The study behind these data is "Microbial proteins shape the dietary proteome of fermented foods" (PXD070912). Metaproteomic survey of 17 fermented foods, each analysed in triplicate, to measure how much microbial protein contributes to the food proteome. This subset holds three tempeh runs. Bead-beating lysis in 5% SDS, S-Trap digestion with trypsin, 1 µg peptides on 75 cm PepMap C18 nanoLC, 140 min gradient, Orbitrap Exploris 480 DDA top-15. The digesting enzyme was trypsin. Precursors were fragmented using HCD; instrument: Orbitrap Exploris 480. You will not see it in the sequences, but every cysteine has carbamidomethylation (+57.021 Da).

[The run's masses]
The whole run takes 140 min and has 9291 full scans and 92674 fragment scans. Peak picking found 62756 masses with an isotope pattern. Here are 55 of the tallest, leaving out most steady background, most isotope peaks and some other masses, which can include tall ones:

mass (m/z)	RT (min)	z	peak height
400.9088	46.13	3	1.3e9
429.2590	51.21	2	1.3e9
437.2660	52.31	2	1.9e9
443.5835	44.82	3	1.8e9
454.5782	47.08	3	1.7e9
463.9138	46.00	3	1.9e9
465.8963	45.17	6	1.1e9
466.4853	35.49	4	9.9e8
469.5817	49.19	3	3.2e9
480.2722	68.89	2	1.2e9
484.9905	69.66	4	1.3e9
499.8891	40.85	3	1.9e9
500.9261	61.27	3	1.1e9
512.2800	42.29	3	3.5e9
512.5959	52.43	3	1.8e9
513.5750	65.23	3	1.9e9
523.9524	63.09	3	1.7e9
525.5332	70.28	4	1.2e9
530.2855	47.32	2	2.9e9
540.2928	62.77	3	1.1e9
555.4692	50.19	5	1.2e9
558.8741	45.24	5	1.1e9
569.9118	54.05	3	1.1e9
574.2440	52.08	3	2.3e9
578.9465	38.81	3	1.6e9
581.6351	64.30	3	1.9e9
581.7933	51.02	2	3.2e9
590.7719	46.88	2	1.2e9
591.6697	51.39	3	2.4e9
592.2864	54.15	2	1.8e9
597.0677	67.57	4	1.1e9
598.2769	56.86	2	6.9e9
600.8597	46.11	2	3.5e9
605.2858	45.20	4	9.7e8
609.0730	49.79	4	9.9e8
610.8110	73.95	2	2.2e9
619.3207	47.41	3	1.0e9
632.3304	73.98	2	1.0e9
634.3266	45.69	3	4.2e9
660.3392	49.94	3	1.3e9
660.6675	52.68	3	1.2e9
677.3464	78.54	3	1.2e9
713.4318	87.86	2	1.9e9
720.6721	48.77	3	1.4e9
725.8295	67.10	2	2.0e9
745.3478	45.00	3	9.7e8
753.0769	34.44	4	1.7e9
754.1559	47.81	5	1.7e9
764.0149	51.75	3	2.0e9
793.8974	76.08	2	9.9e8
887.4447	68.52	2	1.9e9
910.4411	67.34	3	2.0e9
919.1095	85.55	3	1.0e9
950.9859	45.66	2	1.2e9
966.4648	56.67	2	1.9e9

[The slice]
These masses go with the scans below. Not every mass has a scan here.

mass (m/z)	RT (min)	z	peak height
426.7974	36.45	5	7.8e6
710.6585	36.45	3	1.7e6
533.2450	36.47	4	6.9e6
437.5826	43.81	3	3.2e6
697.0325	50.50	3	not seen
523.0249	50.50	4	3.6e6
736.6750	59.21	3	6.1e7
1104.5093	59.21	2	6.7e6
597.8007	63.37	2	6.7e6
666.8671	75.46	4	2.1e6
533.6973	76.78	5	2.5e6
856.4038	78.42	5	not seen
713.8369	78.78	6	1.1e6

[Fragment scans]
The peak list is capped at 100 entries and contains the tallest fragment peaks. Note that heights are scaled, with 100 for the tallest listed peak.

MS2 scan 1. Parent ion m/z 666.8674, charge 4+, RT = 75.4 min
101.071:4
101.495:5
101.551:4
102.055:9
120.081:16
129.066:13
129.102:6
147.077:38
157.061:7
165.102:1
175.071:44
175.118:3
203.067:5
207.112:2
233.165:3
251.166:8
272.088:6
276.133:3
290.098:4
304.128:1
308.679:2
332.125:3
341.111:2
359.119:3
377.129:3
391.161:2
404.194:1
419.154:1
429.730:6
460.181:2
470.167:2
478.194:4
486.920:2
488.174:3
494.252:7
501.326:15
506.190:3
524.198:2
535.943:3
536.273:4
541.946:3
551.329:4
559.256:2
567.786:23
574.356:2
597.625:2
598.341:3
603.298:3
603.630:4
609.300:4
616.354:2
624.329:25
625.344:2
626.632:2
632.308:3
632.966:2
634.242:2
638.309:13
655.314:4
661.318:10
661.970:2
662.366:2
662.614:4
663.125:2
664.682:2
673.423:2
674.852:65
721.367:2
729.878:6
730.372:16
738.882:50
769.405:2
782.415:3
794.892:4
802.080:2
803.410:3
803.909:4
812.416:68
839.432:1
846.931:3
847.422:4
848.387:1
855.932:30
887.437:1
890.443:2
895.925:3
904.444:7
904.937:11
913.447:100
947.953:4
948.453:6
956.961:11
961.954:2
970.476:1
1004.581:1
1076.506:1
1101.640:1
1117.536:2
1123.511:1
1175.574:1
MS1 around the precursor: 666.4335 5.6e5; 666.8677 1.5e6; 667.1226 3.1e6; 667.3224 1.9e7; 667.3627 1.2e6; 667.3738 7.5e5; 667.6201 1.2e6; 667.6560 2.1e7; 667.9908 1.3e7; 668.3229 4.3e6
Ranking:
  ELFRTDGEQVLKFPPPHVIQVSK (confidence 0.90)
Marked peaks: y5 = 574.36; y6 = 673.42; y9 = 1004.58; y10 = 1101.64; y10++ = 551.33; b8 = 948.45; b9 = 1076.51; b10 = 1175.57; b13++ = 782.42; b17+++ = 664.68; y1-H2O = 129.10; y11-NH3++ = 616.35; a1 = 102.06; precursor-H2O++++ = 662.37; precursor-NH3++++ = 662.61; Imm-Q = 101.07; Imm-F = 120.08

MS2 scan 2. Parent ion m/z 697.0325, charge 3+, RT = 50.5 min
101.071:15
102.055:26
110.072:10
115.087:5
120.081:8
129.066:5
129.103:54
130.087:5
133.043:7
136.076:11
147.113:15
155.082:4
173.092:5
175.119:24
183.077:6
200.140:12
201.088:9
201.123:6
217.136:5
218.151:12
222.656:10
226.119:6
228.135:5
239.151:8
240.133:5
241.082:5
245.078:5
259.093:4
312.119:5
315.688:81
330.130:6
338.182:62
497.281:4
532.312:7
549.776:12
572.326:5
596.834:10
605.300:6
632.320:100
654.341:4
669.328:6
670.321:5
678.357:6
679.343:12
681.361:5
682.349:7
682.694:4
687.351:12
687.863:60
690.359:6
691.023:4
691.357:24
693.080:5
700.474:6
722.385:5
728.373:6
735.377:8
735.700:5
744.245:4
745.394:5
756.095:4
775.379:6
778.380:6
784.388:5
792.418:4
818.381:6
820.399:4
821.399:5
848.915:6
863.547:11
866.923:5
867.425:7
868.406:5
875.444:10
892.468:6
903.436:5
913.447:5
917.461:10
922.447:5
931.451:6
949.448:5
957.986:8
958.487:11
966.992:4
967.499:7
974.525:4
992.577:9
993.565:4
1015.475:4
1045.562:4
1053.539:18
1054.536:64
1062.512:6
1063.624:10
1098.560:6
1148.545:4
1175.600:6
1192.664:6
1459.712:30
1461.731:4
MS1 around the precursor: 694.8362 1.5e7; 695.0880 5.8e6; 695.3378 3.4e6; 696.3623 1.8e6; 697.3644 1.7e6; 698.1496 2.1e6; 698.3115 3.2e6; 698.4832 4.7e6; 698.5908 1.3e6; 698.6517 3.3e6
Ranking:
  VRVVNCQGNAVFDGELRR (confidence 0.99)
Marked peaks: y1 = 175.12; y3++ = 222.66; y5++ = 315.69; y6 = 745.39; y7 = 892.47; y12++ = 681.36; y14++ = 818.38; y16++ = 917.46; b6 = 728.37; b10 = 1098.56; b10++ = 549.78; b13 = 1459.71; b17++ = 957.99; y7-NH3 = 875.44; y9-NH3 = 1045.56; b2-NH3 = 239.15; b2-NH3++ = 120.08; precursor-H2O+++ = 691.02; precursor-NH3+++ = 691.36; Imm-Q = 101.07; Imm-E = 102.06; Imm-C(cam) = 133.04; b17++ iso1 = 958.49

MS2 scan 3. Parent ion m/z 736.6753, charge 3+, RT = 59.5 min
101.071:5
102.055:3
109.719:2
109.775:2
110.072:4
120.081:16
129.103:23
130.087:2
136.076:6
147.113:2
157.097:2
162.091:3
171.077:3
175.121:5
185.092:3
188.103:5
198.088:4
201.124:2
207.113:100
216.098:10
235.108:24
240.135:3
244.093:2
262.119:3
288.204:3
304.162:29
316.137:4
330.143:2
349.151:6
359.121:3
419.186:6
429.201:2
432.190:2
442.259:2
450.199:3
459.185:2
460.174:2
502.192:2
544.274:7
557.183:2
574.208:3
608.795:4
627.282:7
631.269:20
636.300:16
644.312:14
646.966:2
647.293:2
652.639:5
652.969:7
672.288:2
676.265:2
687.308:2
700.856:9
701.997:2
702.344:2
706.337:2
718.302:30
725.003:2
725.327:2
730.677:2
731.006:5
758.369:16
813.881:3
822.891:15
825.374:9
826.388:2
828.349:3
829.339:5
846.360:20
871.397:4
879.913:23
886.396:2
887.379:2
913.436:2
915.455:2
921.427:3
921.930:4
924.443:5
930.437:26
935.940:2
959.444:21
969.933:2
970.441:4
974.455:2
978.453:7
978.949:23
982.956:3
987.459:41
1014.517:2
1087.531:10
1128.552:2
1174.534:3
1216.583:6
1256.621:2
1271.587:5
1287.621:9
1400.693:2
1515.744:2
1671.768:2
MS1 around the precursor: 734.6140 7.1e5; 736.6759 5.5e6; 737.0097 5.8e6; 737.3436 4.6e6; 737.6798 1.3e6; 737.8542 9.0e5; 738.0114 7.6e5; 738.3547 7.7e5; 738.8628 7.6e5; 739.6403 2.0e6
Ranking:
  SFNTNEDIAEKLQSPDDER (confidence 0.99)
Marked peaks: y1 = 175.12; y2 = 304.16; y3 = 419.19; y5 = 631.27; y5++ = 316.14; y6 = 718.30; y7 = 846.36; y8 = 959.44; y9 = 1087.53; y9++ = 544.27; y10 = 1216.58; y10++ = 608.80; y11 = 1287.62; y11++ = 644.31; y12 = 1400.69; y12++ = 700.86; y13 = 1515.74; y13++ = 758.37; y14++ = 822.89; y15++ = 879.91; y16++ = 930.44; y17++ = 987.46; b2 = 235.11; b3 = 349.15; b4 = 450.20; y7-H2O = 828.35; y7-NH3 = 829.34; y14-H2O++ = 813.88; y15-NH3++ = 871.40; y16-H2O++ = 921.43; y16-NH3++ = 921.93; y17-H2O++ = 978.45; y17-NH3++ = 978.95; b4-H2O = 432.19; b6-NH3 = 676.27; a2 = 207.11; precursor-H2O+++ = 730.68; precursor-NH3+++ = 731.01; int(SP-CO) = 157.10; int(SP) = 185.09; int(NT-CO) = 188.10; int(NT-H2O) = 198.09; int(NT) = 216.10; int(NE) = 244.09; int(FN) = 262.12; int(NTN) = 330.14; int(NED) = 359.12; int(EDIA) = 429.20; int(NTNE) = 459.19; Imm-Q = 101.07; Imm-E = 102.06; Imm-F = 120.08

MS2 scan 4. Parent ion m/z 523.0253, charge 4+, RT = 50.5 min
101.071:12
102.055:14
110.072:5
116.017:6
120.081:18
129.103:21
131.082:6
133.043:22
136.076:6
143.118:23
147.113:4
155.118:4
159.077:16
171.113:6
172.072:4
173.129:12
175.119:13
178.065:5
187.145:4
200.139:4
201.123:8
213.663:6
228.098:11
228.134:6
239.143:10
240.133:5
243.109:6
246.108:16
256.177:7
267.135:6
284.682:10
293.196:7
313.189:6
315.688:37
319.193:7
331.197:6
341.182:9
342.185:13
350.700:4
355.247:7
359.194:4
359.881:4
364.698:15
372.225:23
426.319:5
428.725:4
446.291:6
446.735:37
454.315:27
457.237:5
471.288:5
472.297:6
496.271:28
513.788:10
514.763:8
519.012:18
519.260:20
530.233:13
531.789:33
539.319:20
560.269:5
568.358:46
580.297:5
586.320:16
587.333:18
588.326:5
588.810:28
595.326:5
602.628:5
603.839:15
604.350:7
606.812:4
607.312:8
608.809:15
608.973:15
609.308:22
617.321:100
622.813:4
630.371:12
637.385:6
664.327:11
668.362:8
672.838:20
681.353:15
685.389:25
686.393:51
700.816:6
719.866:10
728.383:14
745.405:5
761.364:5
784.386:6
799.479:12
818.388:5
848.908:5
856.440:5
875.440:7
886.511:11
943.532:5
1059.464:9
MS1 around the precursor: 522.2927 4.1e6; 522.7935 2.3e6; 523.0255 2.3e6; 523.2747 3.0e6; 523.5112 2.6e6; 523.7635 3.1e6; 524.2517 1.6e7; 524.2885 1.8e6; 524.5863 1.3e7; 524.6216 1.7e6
The same neutral mass as scan 2, in a different charge state and at about the same time. Shared peaks include scan 2's b6, y1, y5++, y12++ and y14++.
Ranking:
  VRVVNCQGNAVFDGELRR (confidence 0.99)
Marked peaks: y1 = 175.12; y5 = 630.37; y5++ = 315.69; y7++ = 446.74; y8++ = 496.27; y9++ = 531.79; y10++ = 588.81; y11++ = 617.32; y12++ = 681.35; y13++ = 761.36; y14++ = 818.39; b2 = 256.18; b3 = 355.25; b4 = 454.32; b5 = 568.36; b5++ = 284.68; b6 = 728.38; b6++ = 364.70; b7 = 856.44; b7++ = 428.73; b8++ = 457.24; y7-NH3 = 875.44; y10-NH3++ = 580.30; y11-NH3++ = 608.81; b2-NH3++ = 120.08; b12-NH3++ = 664.33; a4 = 426.32; int(AV-CO) = 143.12; int(AV) = 171.11; int(GN) = 172.07; int(GNA) = 243.11; int(VVN) = 313.19; Imm-Q = 101.07; Imm-E = 102.06; Imm-C(cam) = 133.04; y11-NH3++ iso1 = 609.31
Further peaks fit a co-eluting peptide: TGSIVDVPAGK, charge 2, m/z 522.29; its peaks: y1 = 147.11; b2 = 159.08; b3 = 246.11; b4 = 359.19; y4 = 372.23; y6 = 586.32; y7 = 685.39

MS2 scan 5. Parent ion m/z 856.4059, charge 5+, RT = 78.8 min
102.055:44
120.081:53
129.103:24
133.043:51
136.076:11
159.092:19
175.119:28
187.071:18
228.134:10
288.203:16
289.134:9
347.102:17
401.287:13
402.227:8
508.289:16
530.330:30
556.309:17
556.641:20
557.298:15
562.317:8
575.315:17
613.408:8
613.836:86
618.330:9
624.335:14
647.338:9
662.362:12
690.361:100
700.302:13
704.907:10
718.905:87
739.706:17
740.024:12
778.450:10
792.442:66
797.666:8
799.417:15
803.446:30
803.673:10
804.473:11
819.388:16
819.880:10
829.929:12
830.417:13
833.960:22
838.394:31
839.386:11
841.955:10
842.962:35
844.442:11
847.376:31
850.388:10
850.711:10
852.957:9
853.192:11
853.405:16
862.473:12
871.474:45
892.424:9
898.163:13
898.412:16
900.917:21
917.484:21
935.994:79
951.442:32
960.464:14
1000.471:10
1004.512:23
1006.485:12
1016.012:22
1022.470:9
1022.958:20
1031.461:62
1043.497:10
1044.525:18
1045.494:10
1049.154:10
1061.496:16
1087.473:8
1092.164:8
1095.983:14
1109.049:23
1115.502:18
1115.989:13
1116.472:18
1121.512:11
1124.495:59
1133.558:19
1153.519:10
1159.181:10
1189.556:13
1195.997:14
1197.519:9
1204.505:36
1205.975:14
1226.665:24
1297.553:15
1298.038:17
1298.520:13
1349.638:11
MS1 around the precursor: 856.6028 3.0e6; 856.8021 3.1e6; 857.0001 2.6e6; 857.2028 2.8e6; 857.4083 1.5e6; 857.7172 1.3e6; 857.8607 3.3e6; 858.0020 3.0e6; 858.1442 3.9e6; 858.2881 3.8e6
Ranking:
  GVTHLKPGDHALPIFTGECGECTYCKSEESNLCELLR (confidence 0.99)
Marked peaks: y1 = 175.12; y2 = 288.20; y3 = 401.29; y4 = 530.33; y5 = 690.36; y6 = 803.45; y6++ = 402.23; y7 = 917.48; y8 = 1004.51; y9 = 1133.56; y11 = 1349.64; y13++ = 819.39; y14++ = 900.92; y15++ = 951.44; y16++ = 1031.46; y17++ = 1095.98; y18++ = 1124.50; y19++ = 1204.51; y21++ = 1297.55; b5 = 508.29; b11++ = 557.30; b12 = 1226.67; b12++ = 613.84; b13++ = 662.36; b14++ = 718.91; b15++ = 792.44; b16++ = 842.96; b16+++ = 562.32; b17++ = 871.47; b18++ = 935.99; b18+++ = 624.34; b19++ = 1016.01; b20++ = 1044.53; b21++ = 1109.05; b21+++ = 739.71; b28+++ = 1049.15; b29+++ = 1092.16; b31+++ = 1159.18; y17-NH3++ = 1087.47; y18-NH3++ = 1115.99; y19-NH3++ = 1196.00; b16-H2O++ = 833.96; b17-H2O++ = 862.47; a2 = 129.10; int(GE) = 187.07; int(NL) = 228.13; int(CK) = 289.13; int(GEC) = 347.10; Imm-E = 102.06; Imm-F = 120.08; Imm-C(cam) = 133.04; Imm-Y = 136.08

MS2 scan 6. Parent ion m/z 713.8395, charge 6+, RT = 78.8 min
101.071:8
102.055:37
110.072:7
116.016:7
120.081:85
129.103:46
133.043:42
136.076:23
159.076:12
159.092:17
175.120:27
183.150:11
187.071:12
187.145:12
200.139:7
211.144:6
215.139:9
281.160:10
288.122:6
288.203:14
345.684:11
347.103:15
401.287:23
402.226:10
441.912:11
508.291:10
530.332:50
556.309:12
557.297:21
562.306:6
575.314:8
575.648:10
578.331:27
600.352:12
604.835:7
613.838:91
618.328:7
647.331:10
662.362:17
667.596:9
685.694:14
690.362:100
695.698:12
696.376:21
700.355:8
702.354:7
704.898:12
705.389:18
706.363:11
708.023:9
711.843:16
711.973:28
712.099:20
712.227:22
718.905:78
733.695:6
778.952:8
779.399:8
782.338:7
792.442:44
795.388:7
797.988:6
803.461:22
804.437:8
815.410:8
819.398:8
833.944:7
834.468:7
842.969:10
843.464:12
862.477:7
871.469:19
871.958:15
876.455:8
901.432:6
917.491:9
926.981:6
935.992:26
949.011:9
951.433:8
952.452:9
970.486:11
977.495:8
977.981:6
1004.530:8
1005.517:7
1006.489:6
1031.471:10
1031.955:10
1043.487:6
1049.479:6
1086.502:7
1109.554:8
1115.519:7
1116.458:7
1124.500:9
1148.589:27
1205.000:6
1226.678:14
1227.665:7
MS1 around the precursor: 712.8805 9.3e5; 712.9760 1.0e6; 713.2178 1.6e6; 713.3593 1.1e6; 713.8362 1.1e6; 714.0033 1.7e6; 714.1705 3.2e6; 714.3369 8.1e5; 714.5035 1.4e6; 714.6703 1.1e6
Same neutral mass as scan 5, at another charge and at about the same time. Shared peaks include scan 5's y5, y6++, y7, y8, y13++, y15++, y16++ and y18++.
Ranking:
  GVTHLKPGDHALPIFTGECGECTYCKSEESNLCELLR (confidence 0.99)
Marked peaks: y1 = 175.12; y2 = 288.20; y3 = 401.29; y4 = 530.33; y5 = 690.36; y5++ = 345.68; y6++ = 402.23; y7 = 917.49; y8 = 1004.53; y13++ = 819.40; y15++ = 951.43; y16++ = 1031.47; y18++ = 1124.50; b5 = 508.29; b11++ = 557.30; b12 = 1226.68; b12++ = 613.84; b13++ = 662.36; b13+++ = 441.91; b14++ = 718.91; b15++ = 792.44; b16++ = 842.97; b16+++ = 562.31; b17++ = 871.47; b18++ = 935.99; b12-H2O++ = 604.84; b16-H2O++ = 833.94; b17-H2O++ = 862.48; b18-H2O++ = 926.98; a2 = 129.10; int(TG) = 159.08; int(LP-CO) = 183.15; int(GE) = 187.07; int(LP) = 211.14; int(TGE) = 288.12; int(GEC) = 347.10; Imm-E = 102.06; Imm-H = 110.07; Imm-F = 120.08; Imm-C(cam) = 133.04; Imm-Y = 136.08; b16++ iso1 = 843.46

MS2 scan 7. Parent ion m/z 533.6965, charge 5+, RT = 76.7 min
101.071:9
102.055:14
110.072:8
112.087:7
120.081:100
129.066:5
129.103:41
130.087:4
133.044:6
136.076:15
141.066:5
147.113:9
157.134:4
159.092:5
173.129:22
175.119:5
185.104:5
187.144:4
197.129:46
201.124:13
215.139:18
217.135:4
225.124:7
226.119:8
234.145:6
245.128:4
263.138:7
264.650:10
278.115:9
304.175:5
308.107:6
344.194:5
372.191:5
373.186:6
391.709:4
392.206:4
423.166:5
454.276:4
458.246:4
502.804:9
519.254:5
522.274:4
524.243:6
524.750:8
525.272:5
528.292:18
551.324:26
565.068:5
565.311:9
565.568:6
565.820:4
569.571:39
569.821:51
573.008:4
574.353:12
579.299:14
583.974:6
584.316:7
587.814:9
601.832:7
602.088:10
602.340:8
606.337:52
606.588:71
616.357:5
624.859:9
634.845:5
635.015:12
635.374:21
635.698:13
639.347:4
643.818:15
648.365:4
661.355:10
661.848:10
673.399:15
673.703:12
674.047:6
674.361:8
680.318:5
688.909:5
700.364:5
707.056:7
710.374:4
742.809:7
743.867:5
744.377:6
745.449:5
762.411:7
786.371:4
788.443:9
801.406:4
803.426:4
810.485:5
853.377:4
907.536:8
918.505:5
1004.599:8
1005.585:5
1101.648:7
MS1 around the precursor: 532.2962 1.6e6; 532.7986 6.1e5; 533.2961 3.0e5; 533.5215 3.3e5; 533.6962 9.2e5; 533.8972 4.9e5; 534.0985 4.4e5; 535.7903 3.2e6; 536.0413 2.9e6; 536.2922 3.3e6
Same neutral mass as scan 1, in a different charge state. Shared peaks include scan 1's y5, y9, y10 and y10++.
Ranking:
  ELFRTDGEQVLKFPPPHVIQVSK (confidence 0.99)
Marked peaks: y1 = 147.11; y2 = 234.15; y5 = 574.35; y7 = 810.49; y8 = 907.54; y8++ = 454.28; y9 = 1004.60; y9++ = 502.80; y10 = 1101.65; y10++ = 551.32; y11++ = 624.86; y12++ = 688.91; y13++ = 745.45; y15+++ = 573.01; y19+++ = 707.06; y1-H2O = 129.10; y1-NH3 = 130.09; y11-NH3++ = 616.36; b2-H2O = 225.12; b3-H2O = 372.19; b4-H2O = 528.29; b4-H2O++ = 264.65; b6-H2O = 744.38; b6-NH3++ = 373.19; b12-NH3++ = 700.36; a1 = 102.06; a2 = 215.14; Imm-Q = 101.07; Imm-H = 110.07; Imm-R-NH3 = 112.09; Imm-F = 120.08

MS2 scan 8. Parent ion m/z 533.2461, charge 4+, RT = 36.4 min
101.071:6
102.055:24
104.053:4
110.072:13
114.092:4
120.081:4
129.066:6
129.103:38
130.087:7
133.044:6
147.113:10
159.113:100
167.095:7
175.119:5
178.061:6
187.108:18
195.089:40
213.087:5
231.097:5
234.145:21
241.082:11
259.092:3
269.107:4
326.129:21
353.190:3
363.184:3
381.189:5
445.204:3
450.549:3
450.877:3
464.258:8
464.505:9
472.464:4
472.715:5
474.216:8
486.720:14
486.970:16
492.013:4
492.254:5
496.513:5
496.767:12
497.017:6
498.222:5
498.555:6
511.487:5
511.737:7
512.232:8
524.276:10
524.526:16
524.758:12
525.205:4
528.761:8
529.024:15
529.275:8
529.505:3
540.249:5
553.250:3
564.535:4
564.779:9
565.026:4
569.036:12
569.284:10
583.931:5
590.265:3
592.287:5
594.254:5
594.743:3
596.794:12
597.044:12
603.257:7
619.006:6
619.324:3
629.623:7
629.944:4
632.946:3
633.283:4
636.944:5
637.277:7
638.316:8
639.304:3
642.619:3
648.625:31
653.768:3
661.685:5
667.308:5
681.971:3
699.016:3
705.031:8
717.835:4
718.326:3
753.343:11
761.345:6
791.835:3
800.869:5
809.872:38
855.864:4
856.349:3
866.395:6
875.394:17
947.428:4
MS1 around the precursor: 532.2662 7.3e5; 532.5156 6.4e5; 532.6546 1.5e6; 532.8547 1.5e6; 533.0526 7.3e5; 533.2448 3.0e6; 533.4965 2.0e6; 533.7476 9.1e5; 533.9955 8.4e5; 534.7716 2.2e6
Ranking:
  SVGHMPSTKEEGHDFQESK (confidence 0.99)
Marked peaks: y1 = 147.11; y2 = 234.15; y5 = 638.32; y6 = 753.34; y8 = 947.43; y8++ = 474.22; y10++ = 603.26; y11++ = 667.31; y11+++ = 445.20; y12++ = 717.84; y13++ = 761.35; y14++ = 809.87; y14+++ = 540.25; y15++ = 875.39; y15+++ = 583.93; y16+++ = 629.62; y16++++ = 472.46; y17+++ = 648.63; y17++++ = 486.72; y18++++ = 511.49; b2 = 187.11; b4 = 381.19; b5 = 512.23; b14+++ = 498.22; b17+++ = 632.95; y1-H2O = 129.10; y1-NH3 = 130.09; y10-H2O++ = 594.25; y10-NH3++ = 594.74; y14-H2O++ = 800.87; y15-H2O++ = 866.40; a2 = 159.11; int(GH-CO) = 167.10; int(GH) = 195.09; int(EE-CO) = 231.10; int(EE-H2O) = 241.08; int(EE) = 259.09; int(HM) = 269.11; int(GHM) = 326.13; Imm-Q = 101.07; Imm-E = 102.06; Imm-M = 104.05; Imm-H = 110.07; Imm-F = 120.08; y16++++ iso1 = 472.72; y17++++ iso1 = 486.97; b14+++ iso1 = 498.56; y18++++ iso1 = 511.74; b17+++ iso1 = 633.28

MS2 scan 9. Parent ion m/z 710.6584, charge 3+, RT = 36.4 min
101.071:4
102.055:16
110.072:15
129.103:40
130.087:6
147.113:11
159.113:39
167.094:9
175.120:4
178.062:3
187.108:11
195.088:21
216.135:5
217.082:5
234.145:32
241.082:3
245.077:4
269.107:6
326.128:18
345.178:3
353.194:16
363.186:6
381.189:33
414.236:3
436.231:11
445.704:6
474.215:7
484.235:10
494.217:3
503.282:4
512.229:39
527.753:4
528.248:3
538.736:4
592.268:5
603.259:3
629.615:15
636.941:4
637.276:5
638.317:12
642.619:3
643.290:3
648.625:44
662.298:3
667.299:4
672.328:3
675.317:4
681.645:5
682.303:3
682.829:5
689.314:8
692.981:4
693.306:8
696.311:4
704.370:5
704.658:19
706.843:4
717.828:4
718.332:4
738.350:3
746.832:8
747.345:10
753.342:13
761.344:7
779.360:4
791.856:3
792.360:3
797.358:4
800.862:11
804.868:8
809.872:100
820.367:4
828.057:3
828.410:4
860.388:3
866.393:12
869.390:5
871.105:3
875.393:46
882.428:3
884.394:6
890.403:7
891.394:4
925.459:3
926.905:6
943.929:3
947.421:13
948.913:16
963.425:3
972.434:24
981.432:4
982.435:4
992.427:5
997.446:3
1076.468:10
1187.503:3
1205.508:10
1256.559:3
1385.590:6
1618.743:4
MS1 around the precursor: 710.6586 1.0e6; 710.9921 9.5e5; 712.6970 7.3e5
The same neutral mass as scan 8, at another charge and at about the same time. Recurring here: scan 8's y10++, y11++, y12++, y13++, y14++, y15++, y16+++ and y17+++.
Ranking:
  SVGHMPSTKEEGHDFQESK (confidence 0.99)
Marked peaks: y1 = 147.11; y2 = 234.15; y3 = 363.19; y5 = 638.32; y6 = 753.34; y7 = 890.40; y7++ = 445.70; y8 = 947.42; y8++ = 474.22; y9 = 1076.47; y9++ = 538.74; y10 = 1205.51; y10++ = 603.26; y11++ = 667.30; y12++ = 717.83; y13++ = 761.34; y14 = 1618.74; y14++ = 809.87; y15++ = 875.39; y16++ = 943.93; y16+++ = 629.62; y17++ = 972.43; y17+++ = 648.63; y18+++ = 681.65; b2 = 187.11; b4 = 381.19; b5 = 512.23; b7 = 696.31; b8 = 797.36; b9 = 925.46; b10++ = 527.75; b11++ = 592.27; b13++ = 689.31; b14++ = 746.83; b15++ = 820.37; b16++ = 884.39; b17++ = 948.91; b18++ = 992.43; y1-H2O = 129.10; y1-NH3 = 130.09; y3-H2O = 345.18; y10-H2O = 1187.50; y14-H2O++ = 800.86; y15-H2O++ = 866.39; y17-H2O++ = 963.43; b5-H2O = 494.22; b8-H2O = 779.36; a2 = 159.11; a3 = 216.14; a4 = 353.19; a5 = 484.24; precursor-H2O+++ = 704.66; int(GH-CO) = 167.09; int(GH) = 195.09; int(ES) = 217.08; int(HM) = 269.11; int(GHM) = 326.13; int(PSTK) = 414.24; Imm-Q = 101.07; Imm-E = 102.06; Imm-H = 110.07; y12++ iso1 = 718.33

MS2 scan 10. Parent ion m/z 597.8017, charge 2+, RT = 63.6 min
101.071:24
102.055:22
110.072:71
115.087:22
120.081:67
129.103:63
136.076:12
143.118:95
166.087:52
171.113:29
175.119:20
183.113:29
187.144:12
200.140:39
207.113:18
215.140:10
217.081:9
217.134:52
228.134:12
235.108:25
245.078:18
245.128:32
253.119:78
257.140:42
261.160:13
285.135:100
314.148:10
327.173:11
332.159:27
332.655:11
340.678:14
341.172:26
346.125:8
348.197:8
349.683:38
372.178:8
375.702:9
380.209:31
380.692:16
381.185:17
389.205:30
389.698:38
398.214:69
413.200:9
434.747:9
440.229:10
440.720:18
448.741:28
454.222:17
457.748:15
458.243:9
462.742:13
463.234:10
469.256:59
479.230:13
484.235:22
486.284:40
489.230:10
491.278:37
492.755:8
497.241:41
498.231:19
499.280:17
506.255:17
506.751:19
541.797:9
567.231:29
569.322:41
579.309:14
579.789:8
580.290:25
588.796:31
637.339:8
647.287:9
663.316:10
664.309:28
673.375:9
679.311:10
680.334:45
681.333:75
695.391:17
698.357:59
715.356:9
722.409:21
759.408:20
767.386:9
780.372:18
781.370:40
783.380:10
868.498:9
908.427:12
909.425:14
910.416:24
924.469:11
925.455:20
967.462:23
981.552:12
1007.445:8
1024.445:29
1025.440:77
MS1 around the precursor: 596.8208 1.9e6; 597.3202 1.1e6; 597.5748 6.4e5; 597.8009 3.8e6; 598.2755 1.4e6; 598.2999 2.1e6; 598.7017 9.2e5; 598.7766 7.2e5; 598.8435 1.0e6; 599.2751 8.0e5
Ranking:
  QVKNNNPFSF (confidence 0.95)
Marked peaks: y1 = 166.09; y2 = 253.12; y4 = 497.24; y8 = 967.46; y8++ = 484.24; b2 = 228.13; b6 = 698.36; b6++ = 349.68; b7++ = 398.21; y2-H2O = 235.11; y4-H2O = 479.23; b6-NH3 = 681.33; b6-H2O++ = 340.68; b6-NH3++ = 341.17; b7-H2O++ = 389.21; b7-NH3++ = 389.70; b8-H2O = 924.47; b8-NH3 = 925.46; b8-H2O++ = 462.74; b8-NH3++ = 463.23; b9-H2O++ = 506.26; b9-NH3++ = 506.75; a1 = 101.07; a2 = 200.14; precursor-H2O++ = 588.80; int(PFS-H2O) = 314.15; int(PFS) = 332.16; Imm-F = 120.08

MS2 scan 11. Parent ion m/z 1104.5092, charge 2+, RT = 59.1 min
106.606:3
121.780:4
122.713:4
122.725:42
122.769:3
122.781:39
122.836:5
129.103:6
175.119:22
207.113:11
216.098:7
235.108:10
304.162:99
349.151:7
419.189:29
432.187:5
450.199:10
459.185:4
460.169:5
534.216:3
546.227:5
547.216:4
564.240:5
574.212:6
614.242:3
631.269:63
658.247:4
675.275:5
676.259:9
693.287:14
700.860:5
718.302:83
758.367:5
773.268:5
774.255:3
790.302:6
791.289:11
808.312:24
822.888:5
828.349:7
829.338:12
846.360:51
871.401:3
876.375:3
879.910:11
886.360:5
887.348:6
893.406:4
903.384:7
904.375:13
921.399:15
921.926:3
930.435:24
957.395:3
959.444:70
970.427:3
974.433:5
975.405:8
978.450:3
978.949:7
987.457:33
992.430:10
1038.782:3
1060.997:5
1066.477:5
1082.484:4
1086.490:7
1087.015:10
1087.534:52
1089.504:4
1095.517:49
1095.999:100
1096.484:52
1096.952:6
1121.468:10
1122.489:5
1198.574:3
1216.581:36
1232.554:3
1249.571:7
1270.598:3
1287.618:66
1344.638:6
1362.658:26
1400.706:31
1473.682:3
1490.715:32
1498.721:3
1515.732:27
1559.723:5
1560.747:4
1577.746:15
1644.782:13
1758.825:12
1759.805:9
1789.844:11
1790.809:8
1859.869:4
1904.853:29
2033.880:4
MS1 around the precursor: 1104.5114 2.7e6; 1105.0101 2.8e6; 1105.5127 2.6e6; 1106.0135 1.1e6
The same neutral mass as scan 3, in a different charge state and at about the same time. Shared peaks include scan 3's y12, y12++, y13, y13++, y14++, y15++, y16++ and y17++.
Ranking:
  SFNTNEDIAEKLQSPDDER (confidence 0.99)
Marked peaks: y1 = 175.12; y2 = 304.16; y3 = 419.19; y4 = 534.22; y5 = 631.27; y6 = 718.30; y7 = 846.36; y8 = 959.44; y9 = 1087.53; y10 = 1216.58; y11 = 1287.62; y12 = 1400.71; y12++ = 700.86; y13 = 1515.73; y13++ = 758.37; y14 = 1644.78; y14++ = 822.89; y15 = 1758.83; y15++ = 879.91; y16 = 1859.87; y16++ = 930.44; y17++ = 987.46; y18++ = 1061.00; b2 = 235.11; b3 = 349.15; b4 = 450.20; b5 = 564.24; b6 = 693.29; b7 = 808.31; b8 = 921.40; b9 = 992.43; b10 = 1121.47; b11 = 1249.57; b12 = 1362.66; b13 = 1490.72; b14 = 1577.75; b17 = 1904.85; b18 = 2033.88; y5-NH3 = 614.24; y7-H2O = 828.35; y7-NH3 = 829.34; y10-H2O = 1198.57; y11-NH3 = 1270.60; y15-NH3++ = 871.40; y16-NH3++ = 921.93; y17-H2O++ = 978.45; y17-NH3++ = 978.95; b4-H2O = 432.19; b5-H2O = 546.23; b5-NH3 = 547.22; b6-H2O = 675.28; b6-NH3 = 676.26; b7-H2O = 790.30; b7-NH3 = 791.29; b8-H2O = 903.38; b8-NH3 = 904.38; b9-NH3 = 975.41; b11-NH3 = 1232.55; b12-H2O = 1344.64; b13-NH3 = 1473.68; b14-H2O = 1559.72; a2 = 207.11; a8 = 893.41; precursor-NH3++ = 1096.00; int(NT) = 216.10; int(NTNE) = 459.19; int(TNED) = 460.17

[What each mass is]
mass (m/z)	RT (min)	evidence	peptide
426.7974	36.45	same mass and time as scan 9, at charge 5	SVGHMPSTKEEGHDFQESK
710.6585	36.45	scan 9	SVGHMPSTKEEGHDFQESK
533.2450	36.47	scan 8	SVGHMPSTKEEGHDFQESK
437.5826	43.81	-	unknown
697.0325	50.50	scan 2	VRVVNCQGNAVFDGELRR
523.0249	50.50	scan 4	VRVVNCQGNAVFDGELRR
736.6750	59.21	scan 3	SFNTNEDIAEKLQSPDDER
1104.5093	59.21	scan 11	SFNTNEDIAEKLQSPDDER
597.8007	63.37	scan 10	QVKNNNPFSF
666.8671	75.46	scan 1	ELFRTDGEQVLKFPPPHVIQVSK
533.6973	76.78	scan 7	ELFRTDGEQVLKFPPPHVIQVSK
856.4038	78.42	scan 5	GVTHLKPGDHALPIFTGECGECTYCKSEESNLCELLR
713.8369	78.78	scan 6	GVTHLKPGDHALPIFTGECGECTYCKSEESNLCELLR